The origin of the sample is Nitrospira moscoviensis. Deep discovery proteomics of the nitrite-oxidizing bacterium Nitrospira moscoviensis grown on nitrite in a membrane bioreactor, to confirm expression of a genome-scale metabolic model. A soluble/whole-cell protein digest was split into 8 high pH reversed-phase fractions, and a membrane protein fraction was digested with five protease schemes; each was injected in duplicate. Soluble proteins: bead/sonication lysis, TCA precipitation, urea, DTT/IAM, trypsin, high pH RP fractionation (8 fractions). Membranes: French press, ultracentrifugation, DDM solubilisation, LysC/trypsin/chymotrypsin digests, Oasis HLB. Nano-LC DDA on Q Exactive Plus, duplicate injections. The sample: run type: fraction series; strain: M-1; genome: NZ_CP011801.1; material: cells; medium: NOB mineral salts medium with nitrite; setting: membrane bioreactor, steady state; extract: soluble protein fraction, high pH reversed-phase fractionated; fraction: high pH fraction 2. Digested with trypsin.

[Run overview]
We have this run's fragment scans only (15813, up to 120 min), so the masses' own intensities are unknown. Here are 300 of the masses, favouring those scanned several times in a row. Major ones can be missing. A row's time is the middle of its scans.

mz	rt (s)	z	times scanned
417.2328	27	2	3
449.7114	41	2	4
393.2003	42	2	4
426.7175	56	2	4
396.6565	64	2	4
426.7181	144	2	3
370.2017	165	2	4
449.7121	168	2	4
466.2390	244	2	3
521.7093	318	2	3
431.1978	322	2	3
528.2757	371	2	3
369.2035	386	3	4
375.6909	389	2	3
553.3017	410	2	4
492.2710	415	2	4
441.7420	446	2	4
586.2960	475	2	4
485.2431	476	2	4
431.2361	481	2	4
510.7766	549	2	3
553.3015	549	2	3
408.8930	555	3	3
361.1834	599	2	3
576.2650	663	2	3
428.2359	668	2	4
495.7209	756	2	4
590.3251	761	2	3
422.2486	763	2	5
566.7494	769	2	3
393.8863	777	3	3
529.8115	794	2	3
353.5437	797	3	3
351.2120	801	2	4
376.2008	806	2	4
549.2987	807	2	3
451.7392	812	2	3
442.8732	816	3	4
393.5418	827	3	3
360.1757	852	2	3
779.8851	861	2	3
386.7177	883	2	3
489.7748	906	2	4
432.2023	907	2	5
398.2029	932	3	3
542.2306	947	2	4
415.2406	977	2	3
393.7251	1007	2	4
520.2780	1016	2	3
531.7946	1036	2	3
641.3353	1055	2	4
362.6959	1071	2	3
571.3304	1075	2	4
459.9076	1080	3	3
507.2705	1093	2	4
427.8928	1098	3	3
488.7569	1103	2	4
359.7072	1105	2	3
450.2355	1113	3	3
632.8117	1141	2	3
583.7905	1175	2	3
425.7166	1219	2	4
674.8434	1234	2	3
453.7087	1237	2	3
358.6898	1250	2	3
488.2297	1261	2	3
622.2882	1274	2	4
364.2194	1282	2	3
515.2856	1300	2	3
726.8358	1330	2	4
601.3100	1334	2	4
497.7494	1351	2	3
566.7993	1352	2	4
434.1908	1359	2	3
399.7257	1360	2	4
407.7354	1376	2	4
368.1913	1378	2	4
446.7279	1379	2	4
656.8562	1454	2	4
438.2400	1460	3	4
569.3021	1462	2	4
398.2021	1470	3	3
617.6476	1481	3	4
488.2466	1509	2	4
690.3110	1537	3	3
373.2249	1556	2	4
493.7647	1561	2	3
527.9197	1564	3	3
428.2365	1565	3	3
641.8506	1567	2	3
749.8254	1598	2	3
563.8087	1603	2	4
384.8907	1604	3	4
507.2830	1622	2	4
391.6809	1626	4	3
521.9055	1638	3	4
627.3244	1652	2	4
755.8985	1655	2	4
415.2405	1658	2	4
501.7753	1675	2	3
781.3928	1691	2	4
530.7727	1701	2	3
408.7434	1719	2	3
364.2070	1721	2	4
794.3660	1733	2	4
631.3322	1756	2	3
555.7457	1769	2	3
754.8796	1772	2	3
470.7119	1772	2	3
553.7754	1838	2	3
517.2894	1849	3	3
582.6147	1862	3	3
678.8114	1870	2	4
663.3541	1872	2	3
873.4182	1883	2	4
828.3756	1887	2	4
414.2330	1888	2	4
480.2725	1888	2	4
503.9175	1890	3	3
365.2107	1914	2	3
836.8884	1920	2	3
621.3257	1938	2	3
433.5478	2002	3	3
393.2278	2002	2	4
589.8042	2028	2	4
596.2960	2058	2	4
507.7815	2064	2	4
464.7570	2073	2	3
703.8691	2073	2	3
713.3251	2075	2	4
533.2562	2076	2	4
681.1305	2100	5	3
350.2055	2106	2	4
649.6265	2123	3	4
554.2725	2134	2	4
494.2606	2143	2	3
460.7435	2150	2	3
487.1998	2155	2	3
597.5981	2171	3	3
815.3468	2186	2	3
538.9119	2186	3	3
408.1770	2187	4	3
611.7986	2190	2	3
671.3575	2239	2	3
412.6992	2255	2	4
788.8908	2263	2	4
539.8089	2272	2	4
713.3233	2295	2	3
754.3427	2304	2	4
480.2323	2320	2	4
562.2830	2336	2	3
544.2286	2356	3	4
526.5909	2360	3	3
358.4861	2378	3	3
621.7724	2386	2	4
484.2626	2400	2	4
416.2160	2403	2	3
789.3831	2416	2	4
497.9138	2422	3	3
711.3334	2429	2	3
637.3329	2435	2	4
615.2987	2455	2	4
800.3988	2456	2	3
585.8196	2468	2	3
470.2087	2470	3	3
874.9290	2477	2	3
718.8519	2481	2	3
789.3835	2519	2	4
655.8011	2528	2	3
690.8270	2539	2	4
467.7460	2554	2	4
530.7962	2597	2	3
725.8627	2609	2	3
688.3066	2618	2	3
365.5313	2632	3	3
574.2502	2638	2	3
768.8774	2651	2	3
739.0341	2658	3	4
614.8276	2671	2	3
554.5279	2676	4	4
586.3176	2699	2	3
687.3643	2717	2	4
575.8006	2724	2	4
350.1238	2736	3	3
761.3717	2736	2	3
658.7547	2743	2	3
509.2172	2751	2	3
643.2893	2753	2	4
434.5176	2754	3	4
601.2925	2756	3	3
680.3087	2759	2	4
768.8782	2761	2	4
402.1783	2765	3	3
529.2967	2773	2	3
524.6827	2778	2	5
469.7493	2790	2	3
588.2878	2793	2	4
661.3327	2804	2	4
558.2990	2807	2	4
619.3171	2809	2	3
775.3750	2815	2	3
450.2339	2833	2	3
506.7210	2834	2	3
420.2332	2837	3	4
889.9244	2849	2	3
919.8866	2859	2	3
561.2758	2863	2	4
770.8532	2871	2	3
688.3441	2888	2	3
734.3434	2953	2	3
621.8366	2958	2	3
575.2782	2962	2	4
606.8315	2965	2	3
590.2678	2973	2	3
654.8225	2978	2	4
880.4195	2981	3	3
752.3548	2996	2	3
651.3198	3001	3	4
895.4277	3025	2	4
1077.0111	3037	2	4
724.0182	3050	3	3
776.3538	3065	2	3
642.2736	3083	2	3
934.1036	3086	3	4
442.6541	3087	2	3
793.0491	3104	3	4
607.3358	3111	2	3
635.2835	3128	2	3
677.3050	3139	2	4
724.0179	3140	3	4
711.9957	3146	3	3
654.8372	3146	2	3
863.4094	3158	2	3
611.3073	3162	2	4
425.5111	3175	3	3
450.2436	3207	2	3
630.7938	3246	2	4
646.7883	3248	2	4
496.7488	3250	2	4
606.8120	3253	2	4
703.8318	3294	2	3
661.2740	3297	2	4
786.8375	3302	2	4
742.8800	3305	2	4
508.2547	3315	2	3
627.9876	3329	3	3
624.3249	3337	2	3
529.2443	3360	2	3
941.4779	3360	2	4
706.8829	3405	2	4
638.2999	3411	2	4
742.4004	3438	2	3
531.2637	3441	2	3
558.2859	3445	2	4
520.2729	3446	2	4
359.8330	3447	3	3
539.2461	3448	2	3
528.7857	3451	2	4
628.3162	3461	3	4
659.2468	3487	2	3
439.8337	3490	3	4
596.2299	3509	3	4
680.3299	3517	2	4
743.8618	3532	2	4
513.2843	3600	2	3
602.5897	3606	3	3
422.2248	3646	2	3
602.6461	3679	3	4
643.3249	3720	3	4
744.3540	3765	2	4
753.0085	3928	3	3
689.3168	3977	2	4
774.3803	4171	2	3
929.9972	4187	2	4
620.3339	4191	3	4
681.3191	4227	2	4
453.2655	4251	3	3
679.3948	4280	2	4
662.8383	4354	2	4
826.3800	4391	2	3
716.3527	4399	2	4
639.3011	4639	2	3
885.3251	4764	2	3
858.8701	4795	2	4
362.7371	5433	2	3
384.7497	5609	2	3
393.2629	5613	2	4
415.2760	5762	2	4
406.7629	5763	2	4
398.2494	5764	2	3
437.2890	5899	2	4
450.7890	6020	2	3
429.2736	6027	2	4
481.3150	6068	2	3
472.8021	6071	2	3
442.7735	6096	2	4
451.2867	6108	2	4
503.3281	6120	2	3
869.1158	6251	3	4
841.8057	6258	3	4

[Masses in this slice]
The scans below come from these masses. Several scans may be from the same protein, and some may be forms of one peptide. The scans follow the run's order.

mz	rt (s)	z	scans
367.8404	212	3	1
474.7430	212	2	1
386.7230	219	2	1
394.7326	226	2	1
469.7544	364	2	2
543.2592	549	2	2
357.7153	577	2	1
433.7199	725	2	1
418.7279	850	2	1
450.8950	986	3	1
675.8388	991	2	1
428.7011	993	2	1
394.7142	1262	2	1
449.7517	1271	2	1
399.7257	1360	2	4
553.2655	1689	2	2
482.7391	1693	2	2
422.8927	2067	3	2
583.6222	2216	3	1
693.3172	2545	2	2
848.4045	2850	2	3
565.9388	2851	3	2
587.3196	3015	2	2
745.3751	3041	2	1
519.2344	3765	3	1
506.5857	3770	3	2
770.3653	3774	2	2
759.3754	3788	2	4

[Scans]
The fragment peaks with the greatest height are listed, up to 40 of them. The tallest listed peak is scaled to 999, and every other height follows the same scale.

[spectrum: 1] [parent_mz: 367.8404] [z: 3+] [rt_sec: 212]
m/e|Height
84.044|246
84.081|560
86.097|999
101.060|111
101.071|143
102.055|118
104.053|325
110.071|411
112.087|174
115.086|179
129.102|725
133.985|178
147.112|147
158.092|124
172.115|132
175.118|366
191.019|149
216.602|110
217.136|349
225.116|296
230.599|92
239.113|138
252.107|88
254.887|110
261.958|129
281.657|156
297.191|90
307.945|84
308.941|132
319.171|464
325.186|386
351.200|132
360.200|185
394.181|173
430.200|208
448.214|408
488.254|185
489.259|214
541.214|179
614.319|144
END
Best candidate: AAHNM[+15.9949]IEGSR, 0.99
Annotation: 86.10 L/I immonium, 319.17 y3, 110.07 H immonium, 448.21 y4, 175.12 y1, 104.05 M immonium, 84.04 E-H2O immonium, 430.20 y4-H2O, 115.09 a2, 541.21 b5, 112.09 R-NH3 immonium, 394.18 b4, 158.09 y1-NH3, 102.06 E immonium, 252.11 internal-HN

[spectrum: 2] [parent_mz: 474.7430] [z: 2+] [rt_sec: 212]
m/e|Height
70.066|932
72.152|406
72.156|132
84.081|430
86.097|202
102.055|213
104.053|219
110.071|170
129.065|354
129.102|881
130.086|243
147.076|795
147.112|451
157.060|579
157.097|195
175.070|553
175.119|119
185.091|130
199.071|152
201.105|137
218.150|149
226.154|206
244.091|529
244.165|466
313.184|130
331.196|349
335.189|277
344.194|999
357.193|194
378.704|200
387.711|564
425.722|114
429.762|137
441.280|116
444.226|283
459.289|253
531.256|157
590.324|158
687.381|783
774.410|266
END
Best candidate: SSSPMKSPK, 0.99
Annotation: 344.19 y6^2, 70.07 P immonium, 129.10 y1-H2O, 147.08 a2, 687.38 y6, 157.06 b2-H2O, 387.71 y7^2, 175.07 b2, 244.09 b3-H2O, 244.17 y2, 147.11 y1, 84.08 K-NH3 immonium, 331.20 y3, 444.23 internal-SPMK, 335.19 y6-H2O^2, 774.41 y7, 459.29 y4, 130.09 y1-NH3, 104.05 M immonium, 226.15 y2-H2O, 378.70 y7-H2O^2, 157.10 internal-SP-CO, 357.19 internal-PMK, 590.32 y5, 185.09 internal-SP, 313.18 y3-H2O, 441.28 y4-H2O

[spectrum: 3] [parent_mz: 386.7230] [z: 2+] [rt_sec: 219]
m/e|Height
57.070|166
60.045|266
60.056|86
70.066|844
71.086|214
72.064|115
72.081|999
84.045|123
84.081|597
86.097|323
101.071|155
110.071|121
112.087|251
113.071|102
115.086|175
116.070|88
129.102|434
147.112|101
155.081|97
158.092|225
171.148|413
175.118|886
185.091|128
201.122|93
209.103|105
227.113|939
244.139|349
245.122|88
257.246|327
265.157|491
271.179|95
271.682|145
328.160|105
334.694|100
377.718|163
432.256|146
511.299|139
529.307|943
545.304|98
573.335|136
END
Best candidate: SRPGLSR, 0.98
Annotation: 529.31 y5, 227.11 b2-NH3, 175.12 y1, 70.07 P immonium, 265.16 y5^2, 244.14 b2, 86.10 L/I immonium, 60.05 a1, 112.09 R-NH3 immonium, 158.09 y1-NH3, 377.72 precursor-H2O^2, 432.26 y4, 511.30 b5, 334.69 y6-NH3^2, 155.08 internal-PG, 201.12 internal-LS, 245.12 y2-NH3

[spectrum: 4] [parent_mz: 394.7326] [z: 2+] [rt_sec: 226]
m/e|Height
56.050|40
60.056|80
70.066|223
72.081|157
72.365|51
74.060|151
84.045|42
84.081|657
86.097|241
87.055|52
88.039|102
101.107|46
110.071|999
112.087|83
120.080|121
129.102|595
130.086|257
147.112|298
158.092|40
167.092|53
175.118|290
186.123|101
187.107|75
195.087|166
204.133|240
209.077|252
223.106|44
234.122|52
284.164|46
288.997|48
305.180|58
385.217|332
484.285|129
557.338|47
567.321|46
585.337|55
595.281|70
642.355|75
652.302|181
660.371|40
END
Best candidate: RLDVTGK, 0.99
Annotation: 84.08 K-NH3 immonium, 129.10 y1-H2O, 385.22 b3, 147.11 y1, 130.09 y1-NH3, 86.10 L/I immonium, 204.13 y2, 72.08 V immonium, 74.06 T immonium, 484.29 b4, 88.04 D immonium, 186.12 y2-H2O, 112.09 R-NH3 immonium, 642.36 b6, 187.11 y2-NH3, 305.18 y3, 585.34 b5, 557.34 a5, 101.11 K immonium, 284.16 b5-H2O^2, 567.32 b5-H2O

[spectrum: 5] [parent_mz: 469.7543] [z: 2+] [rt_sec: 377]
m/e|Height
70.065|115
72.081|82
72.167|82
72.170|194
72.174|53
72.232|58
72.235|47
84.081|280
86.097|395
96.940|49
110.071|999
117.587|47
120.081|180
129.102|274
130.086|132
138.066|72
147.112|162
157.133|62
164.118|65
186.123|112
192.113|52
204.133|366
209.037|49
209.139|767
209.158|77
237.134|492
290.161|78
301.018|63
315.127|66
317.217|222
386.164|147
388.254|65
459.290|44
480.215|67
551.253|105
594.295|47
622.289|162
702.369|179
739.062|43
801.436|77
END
Best candidate: HVAGDAALGK, 0.99
Annotation: 110.07 H immonium, 209.14 a2, 237.13 b2, 86.10 L/I immonium, 204.13 y2, 84.08 K-NH3 immonium, 129.10 y1-H2O, 317.22 y3, 702.37 y8, 147.11 y1, 622.29 b7, 130.09 y1-NH3, 186.12 y2-H2O, 551.25 b6, 72.08 V immonium, 290.16 b3-H2O, 801.44 y9, 480.22 b5, 315.13 internal-AGDA, 388.25 y4, 594.30 a7, 459.29 y5

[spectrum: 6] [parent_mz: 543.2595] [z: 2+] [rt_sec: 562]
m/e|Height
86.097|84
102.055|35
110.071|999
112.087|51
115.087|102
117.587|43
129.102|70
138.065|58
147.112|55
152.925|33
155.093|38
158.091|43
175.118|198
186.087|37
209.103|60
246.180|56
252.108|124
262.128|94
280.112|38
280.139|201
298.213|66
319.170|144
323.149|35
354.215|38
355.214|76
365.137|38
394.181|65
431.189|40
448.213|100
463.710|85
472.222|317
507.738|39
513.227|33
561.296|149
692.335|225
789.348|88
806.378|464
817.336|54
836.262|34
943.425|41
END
Compared with scan 1, this peptide measures about 15.99 Da lighter. The peaks in common include that scan's b4, y1, y3 and y4.
Best candidate: AAHNMIEGSR, 0.99
Annotation: 110.07 H immonium, 806.38 y7, 472.22 y8^2, 692.34 y6, 280.14 b3, 175.12 y1, 561.30 y5, 319.17 y3, 252.11 internal-HN, 115.09 a2, 448.21 y4, 262.13 b3-H2O, 789.35 y7-NH3, 463.71 y8-NH3^2, 86.10 L/I immonium, 394.18 b4, 209.10 internal-AH, 112.09 R-NH3 immonium, 158.09 y1-NH3, 431.19 y4-NH3, 507.74 y9^2, 102.06 E immonium

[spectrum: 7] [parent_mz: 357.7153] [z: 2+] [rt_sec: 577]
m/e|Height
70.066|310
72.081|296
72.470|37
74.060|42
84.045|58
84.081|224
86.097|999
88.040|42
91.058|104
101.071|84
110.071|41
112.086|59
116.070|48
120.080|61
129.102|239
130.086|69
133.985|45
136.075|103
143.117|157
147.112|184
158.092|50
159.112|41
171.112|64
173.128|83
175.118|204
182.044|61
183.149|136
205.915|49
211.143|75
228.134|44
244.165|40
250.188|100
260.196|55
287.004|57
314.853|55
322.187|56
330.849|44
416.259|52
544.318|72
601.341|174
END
Best candidate: GLQLAGR, 0.85; another sequence or form, 0.15
Annotation: 86.10 L/I immonium, 175.12 y1, 143.12 a2, 101.07 Q immonium, 544.32 y5, 171.11 b2, 112.09 R-NH3 immonium, 84.05 Q-NH3 immonium, 416.26 y4, 158.09 y1-NH3

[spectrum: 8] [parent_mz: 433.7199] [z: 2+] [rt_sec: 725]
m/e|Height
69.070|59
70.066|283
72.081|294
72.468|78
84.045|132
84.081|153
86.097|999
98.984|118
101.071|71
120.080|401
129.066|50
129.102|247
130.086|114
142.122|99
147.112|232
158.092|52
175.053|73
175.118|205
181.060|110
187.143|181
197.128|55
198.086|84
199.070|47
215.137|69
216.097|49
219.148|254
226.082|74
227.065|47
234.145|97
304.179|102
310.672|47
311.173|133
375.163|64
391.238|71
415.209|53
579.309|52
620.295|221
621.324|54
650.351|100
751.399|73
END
Best candidate: FVTENTR, 0.60; another sequence or form, 0.40
Annotation: 120.08 F immonium, 72.08 V immonium, 219.15 a2, 620.30 y5, 175.12 y1, 84.05 E-H2O immonium, 158.09 y1-NH3

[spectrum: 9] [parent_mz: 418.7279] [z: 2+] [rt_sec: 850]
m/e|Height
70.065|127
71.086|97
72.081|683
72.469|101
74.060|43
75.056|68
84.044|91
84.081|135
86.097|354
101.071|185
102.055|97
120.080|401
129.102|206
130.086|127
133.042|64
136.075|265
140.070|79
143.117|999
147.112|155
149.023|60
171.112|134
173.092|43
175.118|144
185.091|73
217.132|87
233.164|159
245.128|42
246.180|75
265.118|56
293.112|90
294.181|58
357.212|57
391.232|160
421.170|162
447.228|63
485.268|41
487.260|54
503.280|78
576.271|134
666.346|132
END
Best candidate: AVYEQVK, 0.95
Annotation: 143.12 a2, 72.08 V immonium, 136.08 Y immonium, 129.10 y1-H2O, 101.07 Q immonium, 421.17 internal-YEQ, 147.11 y1, 84.08 K-NH3 immonium, 171.11 b2, 666.35 y5, 130.09 y1-NH3, 102.06 E immonium, 84.04 E-H2O immonium, 293.11 internal-YE, 503.28 y4, 246.18 y2, 357.21 y3-NH3, 265.12 internal-YE-CO, 485.27 y4-H2O

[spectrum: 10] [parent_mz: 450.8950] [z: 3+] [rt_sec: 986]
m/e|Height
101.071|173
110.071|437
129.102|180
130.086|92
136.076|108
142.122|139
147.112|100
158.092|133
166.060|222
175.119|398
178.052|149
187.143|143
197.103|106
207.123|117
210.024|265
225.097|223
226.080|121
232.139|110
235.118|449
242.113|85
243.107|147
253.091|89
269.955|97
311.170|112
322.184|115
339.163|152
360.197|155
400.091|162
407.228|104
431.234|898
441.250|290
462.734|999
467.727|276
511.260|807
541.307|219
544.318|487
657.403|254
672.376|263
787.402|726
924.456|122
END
Best candidate: ITDPHDQQQLR, 0.99
Annotation: 462.73 y7^2, 511.26 y8^2, 787.40 y6, 544.32 y4, 235.12 internal-PH, 110.07 H immonium, 175.12 y1, 672.38 y5, 225.10 internal-HD-CO, 101.07 Q immonium, 187.14 a2, 158.09 y1-NH3, 924.46 y7, 207.12 internal-PH-CO, 253.09 internal-HD

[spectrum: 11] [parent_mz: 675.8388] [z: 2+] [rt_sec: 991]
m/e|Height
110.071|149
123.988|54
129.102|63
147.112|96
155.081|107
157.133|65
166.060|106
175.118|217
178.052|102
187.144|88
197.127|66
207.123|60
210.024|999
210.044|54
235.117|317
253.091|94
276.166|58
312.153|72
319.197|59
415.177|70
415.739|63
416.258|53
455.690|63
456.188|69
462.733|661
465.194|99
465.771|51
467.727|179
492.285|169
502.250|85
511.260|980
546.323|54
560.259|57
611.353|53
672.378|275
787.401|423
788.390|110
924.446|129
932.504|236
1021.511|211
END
The same neutral mass as scan 10, in a different charge state and at about the same time. Recurring here: that scan's y1, y5, y6, y7^2 and y8^2.
Best candidate: ITDPHDQQQLR, 0.99
Annotation: 511.26 y8^2, 462.73 y7^2, 787.40 y6, 235.12 internal-PH, 672.38 y5, 175.12 y1, 1021.51 y8, 110.07 H immonium, 253.09 internal-HD, 187.14 a2, 502.25 y8-H2O^2, 312.15 b3-H2O, 197.13 b2-H2O, 207.12 internal-PH-CO, 560.26 y9-NH3^2, 416.26 y3

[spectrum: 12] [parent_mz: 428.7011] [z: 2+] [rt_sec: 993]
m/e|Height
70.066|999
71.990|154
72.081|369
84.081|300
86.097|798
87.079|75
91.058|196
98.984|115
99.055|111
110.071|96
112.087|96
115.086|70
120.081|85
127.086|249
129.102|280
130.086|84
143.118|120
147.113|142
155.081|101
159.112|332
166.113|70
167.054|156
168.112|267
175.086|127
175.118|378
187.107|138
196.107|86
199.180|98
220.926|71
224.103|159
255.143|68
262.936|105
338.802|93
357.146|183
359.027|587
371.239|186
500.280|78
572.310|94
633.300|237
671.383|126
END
Best candidate: unassigned

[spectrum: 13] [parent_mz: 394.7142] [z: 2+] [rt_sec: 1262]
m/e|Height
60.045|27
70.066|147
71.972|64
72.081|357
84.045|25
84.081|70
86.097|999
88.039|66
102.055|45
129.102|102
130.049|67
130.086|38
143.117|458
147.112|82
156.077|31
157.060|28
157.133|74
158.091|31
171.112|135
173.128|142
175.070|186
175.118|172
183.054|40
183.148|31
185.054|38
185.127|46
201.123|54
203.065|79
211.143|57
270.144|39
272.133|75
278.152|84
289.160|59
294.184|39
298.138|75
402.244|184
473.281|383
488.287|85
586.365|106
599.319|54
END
Best candidate: DSLALNR, 0.99
Annotation: 86.10 L/I immonium, 473.28 y4, 175.07 a2, 402.24 y3, 175.12 y1, 173.13 internal-SL-CO, 586.37 y5, 203.07 b2, 298.14 b3-H2O, 272.13 y2-NH3, 157.13 internal-LA-CO, 88.04 a1, 289.16 y2, 201.12 internal-SL, 185.13 internal-LA, 185.05 b2-H2O, 158.09 y1-NH3, 60.05 S immonium

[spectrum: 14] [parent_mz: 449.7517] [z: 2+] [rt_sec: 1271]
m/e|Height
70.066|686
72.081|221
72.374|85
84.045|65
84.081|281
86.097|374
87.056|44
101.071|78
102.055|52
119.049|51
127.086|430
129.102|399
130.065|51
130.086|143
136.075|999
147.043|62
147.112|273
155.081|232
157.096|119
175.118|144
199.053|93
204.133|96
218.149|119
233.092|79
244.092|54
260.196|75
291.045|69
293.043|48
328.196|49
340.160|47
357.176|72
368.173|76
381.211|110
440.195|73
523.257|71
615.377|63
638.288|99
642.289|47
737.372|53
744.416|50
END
Best candidate: GPQ[+0.9840]AANVLK, 0.85; GPQAAN[+0.9840]VLK, 0.15
Annotation, assuming the first: 70.07 P immonium, 127.09 a2, 129.10 y1-H2O, 86.10 L/I immonium, 84.08 K-NH3 immonium, 147.11 y1, 155.08 b2, 72.08 V immonium, 130.09 y1-NH3, 260.20 y2, 615.38 y6, 744.42 y7, 87.06 N immonium

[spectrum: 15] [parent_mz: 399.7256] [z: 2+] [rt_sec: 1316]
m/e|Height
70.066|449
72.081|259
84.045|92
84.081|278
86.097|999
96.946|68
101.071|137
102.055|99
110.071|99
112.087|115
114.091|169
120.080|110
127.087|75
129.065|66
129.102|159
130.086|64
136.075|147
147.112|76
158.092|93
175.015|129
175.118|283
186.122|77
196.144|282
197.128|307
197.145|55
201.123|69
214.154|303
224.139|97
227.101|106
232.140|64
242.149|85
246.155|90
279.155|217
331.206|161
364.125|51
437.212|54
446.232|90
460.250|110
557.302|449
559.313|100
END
Best candidate: QLPEVGR, 0.98
Annotation: 86.10 L/I immonium, 70.07 P immonium, 557.30 y5, 214.15 a2, 175.12 y1, 72.08 V immonium, 279.16 y5^2, 331.21 y3, 101.07 a1, 112.09 R-NH3 immonium, 460.25 y4, 227.10 internal-PE, 102.06 E immonium, 224.14 b2-H2O, 158.09 y1-NH3, 84.05 E-H2O immonium, 242.15 b2, 232.14 y2

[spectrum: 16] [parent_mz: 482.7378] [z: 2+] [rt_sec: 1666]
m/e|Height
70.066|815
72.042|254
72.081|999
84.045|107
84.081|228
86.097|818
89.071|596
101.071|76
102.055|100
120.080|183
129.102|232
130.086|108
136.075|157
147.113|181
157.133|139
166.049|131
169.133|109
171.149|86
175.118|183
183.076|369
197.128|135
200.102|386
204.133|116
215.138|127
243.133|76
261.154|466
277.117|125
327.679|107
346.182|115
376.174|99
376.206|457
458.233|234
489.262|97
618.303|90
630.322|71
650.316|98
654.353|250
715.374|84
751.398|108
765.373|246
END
Best candidate: AQFEIDGGK, 0.99
Annotation: 86.10 L/I immonium, 261.15 y3, 200.10 b2, 183.08 b2-NH3, 765.37 y7, 129.10 y1-H2O, 84.08 K-NH3 immonium, 120.08 F immonium, 147.11 y1, 204.13 y2, 130.09 y1-NH3, 84.05 E-H2O immonium, 102.06 E immonium, 489.26 y5, 618.30 y6, 101.07 Q immonium

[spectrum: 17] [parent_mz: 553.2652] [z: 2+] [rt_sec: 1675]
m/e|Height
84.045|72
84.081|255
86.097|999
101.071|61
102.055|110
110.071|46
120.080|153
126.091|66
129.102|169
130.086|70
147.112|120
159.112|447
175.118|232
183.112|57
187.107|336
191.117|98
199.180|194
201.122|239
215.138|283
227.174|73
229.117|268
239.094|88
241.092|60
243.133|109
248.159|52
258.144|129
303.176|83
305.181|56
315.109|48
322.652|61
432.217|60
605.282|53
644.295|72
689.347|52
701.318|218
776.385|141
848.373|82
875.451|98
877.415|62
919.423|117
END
Best candidate: SVAFGPDEQR, 0.99
Annotation: 159.11 a2, 187.11 b2, 175.12 y1, 701.32 y6, 120.08 F immonium, 258.14 b3, 919.42 y8, 102.06 E immonium, 303.18 y2, 644.30 y5, 84.05 E-H2O immonium, 101.07 Q immonium, 322.65 y5^2, 432.22 y3

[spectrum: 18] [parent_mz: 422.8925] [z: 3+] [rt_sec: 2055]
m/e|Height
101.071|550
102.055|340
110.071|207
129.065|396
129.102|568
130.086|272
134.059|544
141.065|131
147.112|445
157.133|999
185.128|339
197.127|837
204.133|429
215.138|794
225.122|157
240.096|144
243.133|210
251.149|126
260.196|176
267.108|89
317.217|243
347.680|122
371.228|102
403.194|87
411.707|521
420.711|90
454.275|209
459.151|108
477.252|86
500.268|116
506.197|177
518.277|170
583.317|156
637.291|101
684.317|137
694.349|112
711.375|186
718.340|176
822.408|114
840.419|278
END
Best candidate: ELALEQEHLGK, 0.99
Annotation: 157.13 internal-LA-CO, 215.14 a2, 129.10 y1-H2O, 101.07 Q immonium, 411.71 y7-H2O^2, 147.11 y1, 204.13 y2, 102.06 a1, 185.13 internal-LA, 840.42 y7, 130.09 y1-NH3, 317.22 y3, 243.13 b2, 454.28 y4, 110.07 H immonium, 711.38 y6, 225.12 b2-H2O, 583.32 y5, 251.15 internal-HL, 347.68 y6-NH3^2, 822.41 y7-H2O, 694.35 y6-NH3, 420.71 y7^2, 267.11 internal-EH, 477.25 y8^2

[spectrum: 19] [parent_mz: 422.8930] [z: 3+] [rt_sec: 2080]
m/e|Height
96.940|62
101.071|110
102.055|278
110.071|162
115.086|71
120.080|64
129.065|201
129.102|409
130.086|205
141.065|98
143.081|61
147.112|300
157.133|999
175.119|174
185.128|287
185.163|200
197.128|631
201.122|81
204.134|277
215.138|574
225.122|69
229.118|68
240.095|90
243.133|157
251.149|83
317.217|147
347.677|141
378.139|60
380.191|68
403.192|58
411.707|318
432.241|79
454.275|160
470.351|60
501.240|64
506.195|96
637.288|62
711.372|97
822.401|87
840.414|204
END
The same precursor as scan 18 and at about the same time. The peaks in common include scan 18's b2, y1, y2, y3, y4, y6 and y7.
Best candidate: ELALEQEHLGK, 0.99
Annotation: 157.13 internal-LA-CO, 215.14 a2, 129.10 y1-H2O, 411.71 y7-H2O^2, 147.11 y1, 185.13 internal-LA, 102.06 a1, 204.13 y2, 130.09 y1-NH3, 840.41 y7, 110.07 H immonium, 454.28 y4, 243.13 b2, 317.22 y3, 347.68 y6-NH3^2, 101.07 Q immonium, 711.37 y6, 822.40 y7-H2O, 251.15 internal-HL, 225.12 b2-H2O, 380.19 internal-EHL

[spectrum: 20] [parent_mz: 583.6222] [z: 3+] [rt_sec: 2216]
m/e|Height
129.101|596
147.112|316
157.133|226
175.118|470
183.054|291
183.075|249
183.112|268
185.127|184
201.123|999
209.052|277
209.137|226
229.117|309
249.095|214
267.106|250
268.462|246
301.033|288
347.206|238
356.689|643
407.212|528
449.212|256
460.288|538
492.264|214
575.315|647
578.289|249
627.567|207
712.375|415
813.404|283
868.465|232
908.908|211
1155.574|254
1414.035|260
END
Best candidate: EVEHVGDGITHDIATR, 0.99
Annotation: 201.12 a2, 575.32 y5, 356.69 y6^2, 460.29 y4, 407.21 y7^2, 175.12 y1, 712.38 y6, 229.12 b2, 1155.57 y11, 267.11 internal-EH, 578.29 y11^2, 347.21 y3, 157.13 internal-IA-CO, 249.10 internal-EH-H2O, 492.26 y9^2, 185.13 internal-IA

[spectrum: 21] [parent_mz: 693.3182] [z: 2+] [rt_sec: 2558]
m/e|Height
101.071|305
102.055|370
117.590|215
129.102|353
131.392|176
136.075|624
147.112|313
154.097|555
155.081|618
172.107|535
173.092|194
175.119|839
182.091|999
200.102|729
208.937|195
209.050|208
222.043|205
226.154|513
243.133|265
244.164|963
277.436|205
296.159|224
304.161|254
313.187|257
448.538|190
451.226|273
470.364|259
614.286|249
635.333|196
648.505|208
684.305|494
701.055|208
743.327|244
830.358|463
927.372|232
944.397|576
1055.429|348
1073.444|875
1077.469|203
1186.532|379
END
Best candidate: QAIENSEYFER, 0.99
Annotation: 182.09 b2-H2O, 1073.44 y8, 175.12 y1, 200.10 b2, 136.08 Y immonium, 944.40 y7, 172.11 a2, 684.31 precursor-H2O^2, 830.36 y6, 1186.53 y9, 102.06 E immonium, 1055.43 y8-H2O, 101.07 a1, 451.23 y3, 243.13 internal-IE, 313.19 b3, 304.16 y2, 614.29 y4, 743.33 y5, 927.37 y7-NH3, 296.16 b3-NH3

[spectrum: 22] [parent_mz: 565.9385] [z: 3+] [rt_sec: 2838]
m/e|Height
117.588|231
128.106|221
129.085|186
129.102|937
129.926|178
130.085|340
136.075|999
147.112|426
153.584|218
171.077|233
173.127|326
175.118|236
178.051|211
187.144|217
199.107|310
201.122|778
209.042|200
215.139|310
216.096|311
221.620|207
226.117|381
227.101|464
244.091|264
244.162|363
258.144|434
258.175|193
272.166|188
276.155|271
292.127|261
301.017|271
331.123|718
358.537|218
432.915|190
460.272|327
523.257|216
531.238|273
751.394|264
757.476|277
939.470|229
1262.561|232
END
Best candidate: VTSQDPESTYQALEK, 0.99
Annotation: 136.08 Y immonium, 129.10 y1-H2O, 201.12 b2, 331.12 internal-SQD, 258.14 y2-H2O, 147.11 y1, 130.09 y1-NH3, 460.27 y4, 173.13 a2, 531.24 b5, 276.16 y2, 751.39 y6, 939.47 y8

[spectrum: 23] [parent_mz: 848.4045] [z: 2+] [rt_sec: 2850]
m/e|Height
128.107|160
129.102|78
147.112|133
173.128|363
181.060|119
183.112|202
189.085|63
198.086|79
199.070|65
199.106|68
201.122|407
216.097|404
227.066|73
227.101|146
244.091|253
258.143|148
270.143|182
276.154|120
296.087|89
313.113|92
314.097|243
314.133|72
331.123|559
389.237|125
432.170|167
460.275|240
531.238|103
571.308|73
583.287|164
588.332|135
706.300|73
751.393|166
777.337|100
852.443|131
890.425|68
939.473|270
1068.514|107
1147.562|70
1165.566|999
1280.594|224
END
Same neutral mass as scan 22, in a different charge state and at about the same time. The peaks in common include that scan's b2, b5, y1, y2, y4, y6 and y8.
Best candidate: VTSQDPESTYQALEK, 0.99
Annotation: 1165.57 y10, 331.12 internal-SQD, 201.12 b2, 216.10 internal-SQ, 173.13 a2, 939.47 y8, 244.09 internal-QD, 460.28 y4, 1280.59 y11, 183.11 b2-H2O, 270.14 b3-H2O, 432.17 internal-TSQD, 751.39 y6, 583.29 y10^2, 258.14 y2-H2O, 227.10 internal-PE, 588.33 y5, 147.11 y1, 852.44 y7, 389.24 y3, 276.15 y2, 1068.51 y9, 531.24 b5, 313.11 internal-SQD-H2O, 198.09 internal-SQ-H2O, 129.10 y1-H2O, 571.31 y5-NH3, 706.30 internal-PESTYQ, 314.13 internal-PES, 1147.56 y10-H2O, 199.11 internal-PE-CO, 189.09 internal-TS

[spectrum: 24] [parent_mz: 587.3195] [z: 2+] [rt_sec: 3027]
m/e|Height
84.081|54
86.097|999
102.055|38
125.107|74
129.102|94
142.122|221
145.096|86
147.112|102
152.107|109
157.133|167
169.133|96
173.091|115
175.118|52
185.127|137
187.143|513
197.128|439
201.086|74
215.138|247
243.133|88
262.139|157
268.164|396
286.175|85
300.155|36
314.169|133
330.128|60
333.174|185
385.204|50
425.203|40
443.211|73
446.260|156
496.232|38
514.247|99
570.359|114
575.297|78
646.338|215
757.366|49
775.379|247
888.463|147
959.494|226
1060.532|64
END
Best candidate: LTALEAELADK, 0.99
Annotation: 86.10 L/I immonium, 187.14 a2, 197.13 b2-H2O, 268.16 b3-H2O, 215.14 b2, 775.38 y7, 959.49 y9, 646.34 y6, 333.17 y3, 157.13 internal-AL-CO, 262.14 y2, 446.26 y4, 888.46 y8, 185.13 internal-AL, 314.17 internal-ALE, 173.09 internal-TA, 147.11 y1, 129.10 y1-H2O, 243.13 internal-LE, 145.10 internal-TA-CO, 286.18 b3, 575.30 y5, 201.09 internal-EA, 443.21 internal-LEAE, 330.13 internal-EAE, 84.08 K-NH3 immonium, 385.20 internal-ALEA, 757.37 y7-H2O, 102.06 E immonium, 300.16 internal-LAD

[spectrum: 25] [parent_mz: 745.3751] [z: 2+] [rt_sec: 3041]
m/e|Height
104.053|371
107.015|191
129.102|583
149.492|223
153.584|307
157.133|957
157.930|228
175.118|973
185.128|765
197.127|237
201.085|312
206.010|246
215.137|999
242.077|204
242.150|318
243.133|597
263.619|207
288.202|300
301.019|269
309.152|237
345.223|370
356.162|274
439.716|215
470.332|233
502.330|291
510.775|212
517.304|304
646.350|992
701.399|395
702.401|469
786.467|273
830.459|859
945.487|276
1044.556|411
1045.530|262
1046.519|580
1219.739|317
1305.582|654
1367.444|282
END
Best candidate: LAGSDTDAIEQTIR, 0.99
Annotation: 646.35 y5, 175.12 y1, 157.13 a2, 830.46 y7, 185.13 b2, 242.15 b3, 517.30 y4, 288.20 y2, 945.49 y8

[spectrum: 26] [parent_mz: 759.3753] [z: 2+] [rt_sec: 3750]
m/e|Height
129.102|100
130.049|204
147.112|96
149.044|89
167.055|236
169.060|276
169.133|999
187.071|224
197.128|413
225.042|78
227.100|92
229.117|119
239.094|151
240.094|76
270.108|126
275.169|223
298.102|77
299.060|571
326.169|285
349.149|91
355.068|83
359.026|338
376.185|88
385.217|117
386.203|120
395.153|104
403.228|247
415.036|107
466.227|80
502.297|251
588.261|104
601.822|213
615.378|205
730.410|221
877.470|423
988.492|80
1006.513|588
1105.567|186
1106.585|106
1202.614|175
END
Best candidate: EGEPVEFDIVQGAK, 0.99
Annotation: 169.13 internal-PV-CO, 1006.51 y9, 877.47 y8, 197.13 internal-PV, 326.17 internal-EPV, 169.06 b2-H2O, 502.30 y5, 403.23 y4, 187.07 b2, 275.17 y3, 730.41 y7, 601.82 y11^2, 615.38 y6, 1105.57 y10, 386.20 y4-NH3, 229.12 internal-VE, 385.22 y4-H2O, 588.26 internal-PVEFD, 395.15 b4-H2O, 129.10 y1-H2O, 147.11 y1, 227.10 internal-EP, 376.19 internal-VEF, 988.49 y9-H2O, 298.10 b3-H2O

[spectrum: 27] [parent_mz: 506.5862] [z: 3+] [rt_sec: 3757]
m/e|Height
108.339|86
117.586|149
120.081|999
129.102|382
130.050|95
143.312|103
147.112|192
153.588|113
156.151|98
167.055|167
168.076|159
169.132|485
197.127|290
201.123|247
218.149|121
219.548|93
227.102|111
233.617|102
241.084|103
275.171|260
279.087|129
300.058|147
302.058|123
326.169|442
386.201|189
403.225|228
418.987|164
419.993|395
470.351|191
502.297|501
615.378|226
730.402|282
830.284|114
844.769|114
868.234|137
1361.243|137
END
Same neutral mass as scan 26, in a different charge state and at about the same time. Recurring here: that scan's y1, y3, y4, y5, y6 and y7.
Best candidate: EGEPVEFDIVQGAK, 0.99
Annotation: 120.08 F immonium, 502.30 y5, 169.13 internal-PV-CO, 326.17 internal-EPV, 129.10 y1-H2O, 197.13 internal-PV, 730.40 y7, 275.17 y3, 201.12 y2-NH3, 403.23 y4, 615.38 y6, 147.11 y1, 386.20 y4-NH3, 218.15 y2, 227.10 internal-EP

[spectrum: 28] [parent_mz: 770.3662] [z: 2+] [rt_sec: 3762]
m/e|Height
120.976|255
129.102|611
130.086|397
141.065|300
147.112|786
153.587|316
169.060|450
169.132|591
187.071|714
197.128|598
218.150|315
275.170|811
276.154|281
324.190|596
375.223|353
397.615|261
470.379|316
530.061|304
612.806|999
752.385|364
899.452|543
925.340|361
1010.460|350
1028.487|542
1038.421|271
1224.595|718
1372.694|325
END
Relative to scan 27, the neutral mass is about 21.98 Da heavier. The peaks in common include that scan's y1, y2 and y3. Shifted by that mass: that scan's y7 to 752.39.
Best candidate: EGEPVEFDIVQGAK plus a sodium ion in place of a proton (+21.982 Da), site not determined, 0.90
Annotation: 612.81 y11^2, 275.17 y3, 147.11 y1, 1224.60 y11, 187.07 b2, 129.10 y1-H2O, 197.13 internal-PV, 169.13 internal-PV-CO, 899.45 y8, 1028.49 y9, 169.06 b2-H2O, 130.09 y1-NH3, 752.39 y7, 925.34 b8, 218.15 y2, 1038.42 b9

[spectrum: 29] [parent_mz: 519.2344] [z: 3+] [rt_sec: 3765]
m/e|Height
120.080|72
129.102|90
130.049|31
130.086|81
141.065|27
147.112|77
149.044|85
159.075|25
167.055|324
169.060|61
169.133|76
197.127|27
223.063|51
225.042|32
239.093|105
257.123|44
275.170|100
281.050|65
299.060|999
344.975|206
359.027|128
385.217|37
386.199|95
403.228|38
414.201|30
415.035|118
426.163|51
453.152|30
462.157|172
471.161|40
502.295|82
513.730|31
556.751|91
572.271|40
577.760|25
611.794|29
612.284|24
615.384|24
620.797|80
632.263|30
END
Compared with scan 27, this peptide measures about 37.94 Da heavier. The peaks in common include scan 27's y1, y3, y4, y5 and y6.
Best candidate: EGEPVEFDIVQGAK with a calcium ion in place of two protons (+37.947 Da); the site is not settled, 0.90
Annotation: 275.17 y3, 386.20 y4-NH3, 129.10 y1-H2O, 502.30 y5, 130.09 y1-NH3, 620.80 y11^2, 147.11 y1, 120.08 F immonium, 169.06 b2-H2O, 257.12 internal-QGA, 572.27 y10^2, 403.23 y4, 385.22 y4-H2O, 513.73 y9-H2O^2, 414.20 y11^3, 611.79 y11-H2O^2, 159.08 a2, 612.28 y11-NH3^2, 615.38 y6

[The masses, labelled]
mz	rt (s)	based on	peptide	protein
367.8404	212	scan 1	AAHNM[+15.9949]IEGSR	Phosphate transport regulator (A0A0K2G864)
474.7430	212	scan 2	SSSPMKSPK	Uncharacterized protein (A0A0K2GA59)
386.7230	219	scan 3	SRPGLSR	Putative (Glutamate-ammonia-ligase) adenylyltransferase, subunit A (Modular protein) (A0A0K2GAU2)
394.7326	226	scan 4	RLDVTGK	Spore protein YkvP/CgeB glycosyl transferase-like domain-containing protein (A0A0K2GGE9)
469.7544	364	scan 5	HVAGDAALGK	Putative (Glutamate-ammonia-ligase) adenylyltransferase, subunit A (Modular protein) (A0A0K2GAU2)
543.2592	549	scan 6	AAHNMIEGSR	Phosphate transport regulator (A0A0K2G864)
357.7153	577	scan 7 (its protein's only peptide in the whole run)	GLQLAGR	dabA (rests on one peptide)
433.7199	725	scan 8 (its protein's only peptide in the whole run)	FVTENTR (uncertain)	PqiB family protein (A0A0K2GJE9), if the peptide is right (rests on one peptide)
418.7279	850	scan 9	AVYEQVK	DUF255 domain-containing protein (A0A0K2GD45)
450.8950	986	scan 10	ITDPHDQQQLR	Putative (Glutamate-ammonia-ligase) adenylyltransferase, subunit A (Modular protein) (A0A0K2GAU2)
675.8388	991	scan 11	ITDPHDQQQLR	Putative (Glutamate-ammonia-ligase) adenylyltransferase, subunit A (Modular protein) (A0A0K2GAU2)
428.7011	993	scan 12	unassigned	-
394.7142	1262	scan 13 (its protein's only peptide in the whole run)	DSLALNR	HEAT repeat domain-containing protein (A0A0K2G975) (rests on one peptide)
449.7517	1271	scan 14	GPQ[+0.9840]AANVLK (site uncertain)	cspE
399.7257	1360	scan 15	QLPEVGR	tatA
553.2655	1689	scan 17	SVAFGPDEQR	Putative (Glutamate-ammonia-ligase) adenylyltransferase, subunit A (Modular protein) (A0A0K2GAU2)
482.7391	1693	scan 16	AQFEIDGGK	Putative (Glutamate-ammonia-ligase) adenylyltransferase, subunit A (Modular protein) (A0A0K2GAU2)
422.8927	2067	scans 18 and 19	ELALEQEHLGK	clpB
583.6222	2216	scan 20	EVEHVGDGITHDIATR	Phosphate transport regulator (A0A0K2G864)
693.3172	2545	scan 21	QAIENSEYFER	Putative (Glutamate-ammonia-ligase) adenylyltransferase, subunit A (Modular protein) (A0A0K2GAU2)
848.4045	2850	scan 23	VTSQDPESTYQALEK	clpB
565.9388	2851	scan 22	VTSQDPESTYQALEK	clpB
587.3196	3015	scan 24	LTALEAELADK	clpB
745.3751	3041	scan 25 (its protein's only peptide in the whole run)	LAGSDTDAIEQTIR	SnoaL-like domain-containing protein (A0A0K2GIC2) (rests on one peptide)
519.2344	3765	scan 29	EGEPVEFDIVQGAK, carrying a calcium ion in place of two protons (+37.947 Da) at an undetermined site	cspE
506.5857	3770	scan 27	EGEPVEFDIVQGAK	cspE
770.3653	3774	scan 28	EGEPVEFDIVQGAK with a sodium ion in place of a proton (+21.982 Da); the site is not settled	cspE
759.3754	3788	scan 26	EGEPVEFDIVQGAK	cspE

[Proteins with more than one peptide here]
- Scans 1, 6 and 20: 2 peptides of Phosphate transport regulator (NITMOv2_0712, A0A0K2G864). These scans cover residues 18-27 and 48-63 of its 205 residues.
- Scans 3, 5, 10, 11, 16, 17 and 21: 6 peptides of Putative (Glutamate-ammonia-ligase) adenylyltransferase, subunit A (Modular protein) (NITMOv2_1289, A0A0K2GAU2). These scans cover residues 126-132, 146-155, 245-253, 268-278, 499-509 and 571-580 of its 751 residues.
- Scans 14, 26, 27, 28 and 29: 2 peptides of DNA-binding transcriptional repressor (cspE, A0A0K2GBE9). These scans cover residues 44-66 of its 72 residues.
- Scans 18, 19, 22, 23 and 24: 3 peptides of Chaperone protein ClpB (clpB, A0A0K2GCG7). These scans cover residues 148-162, 440-450 and 511-521 of its 865 residues.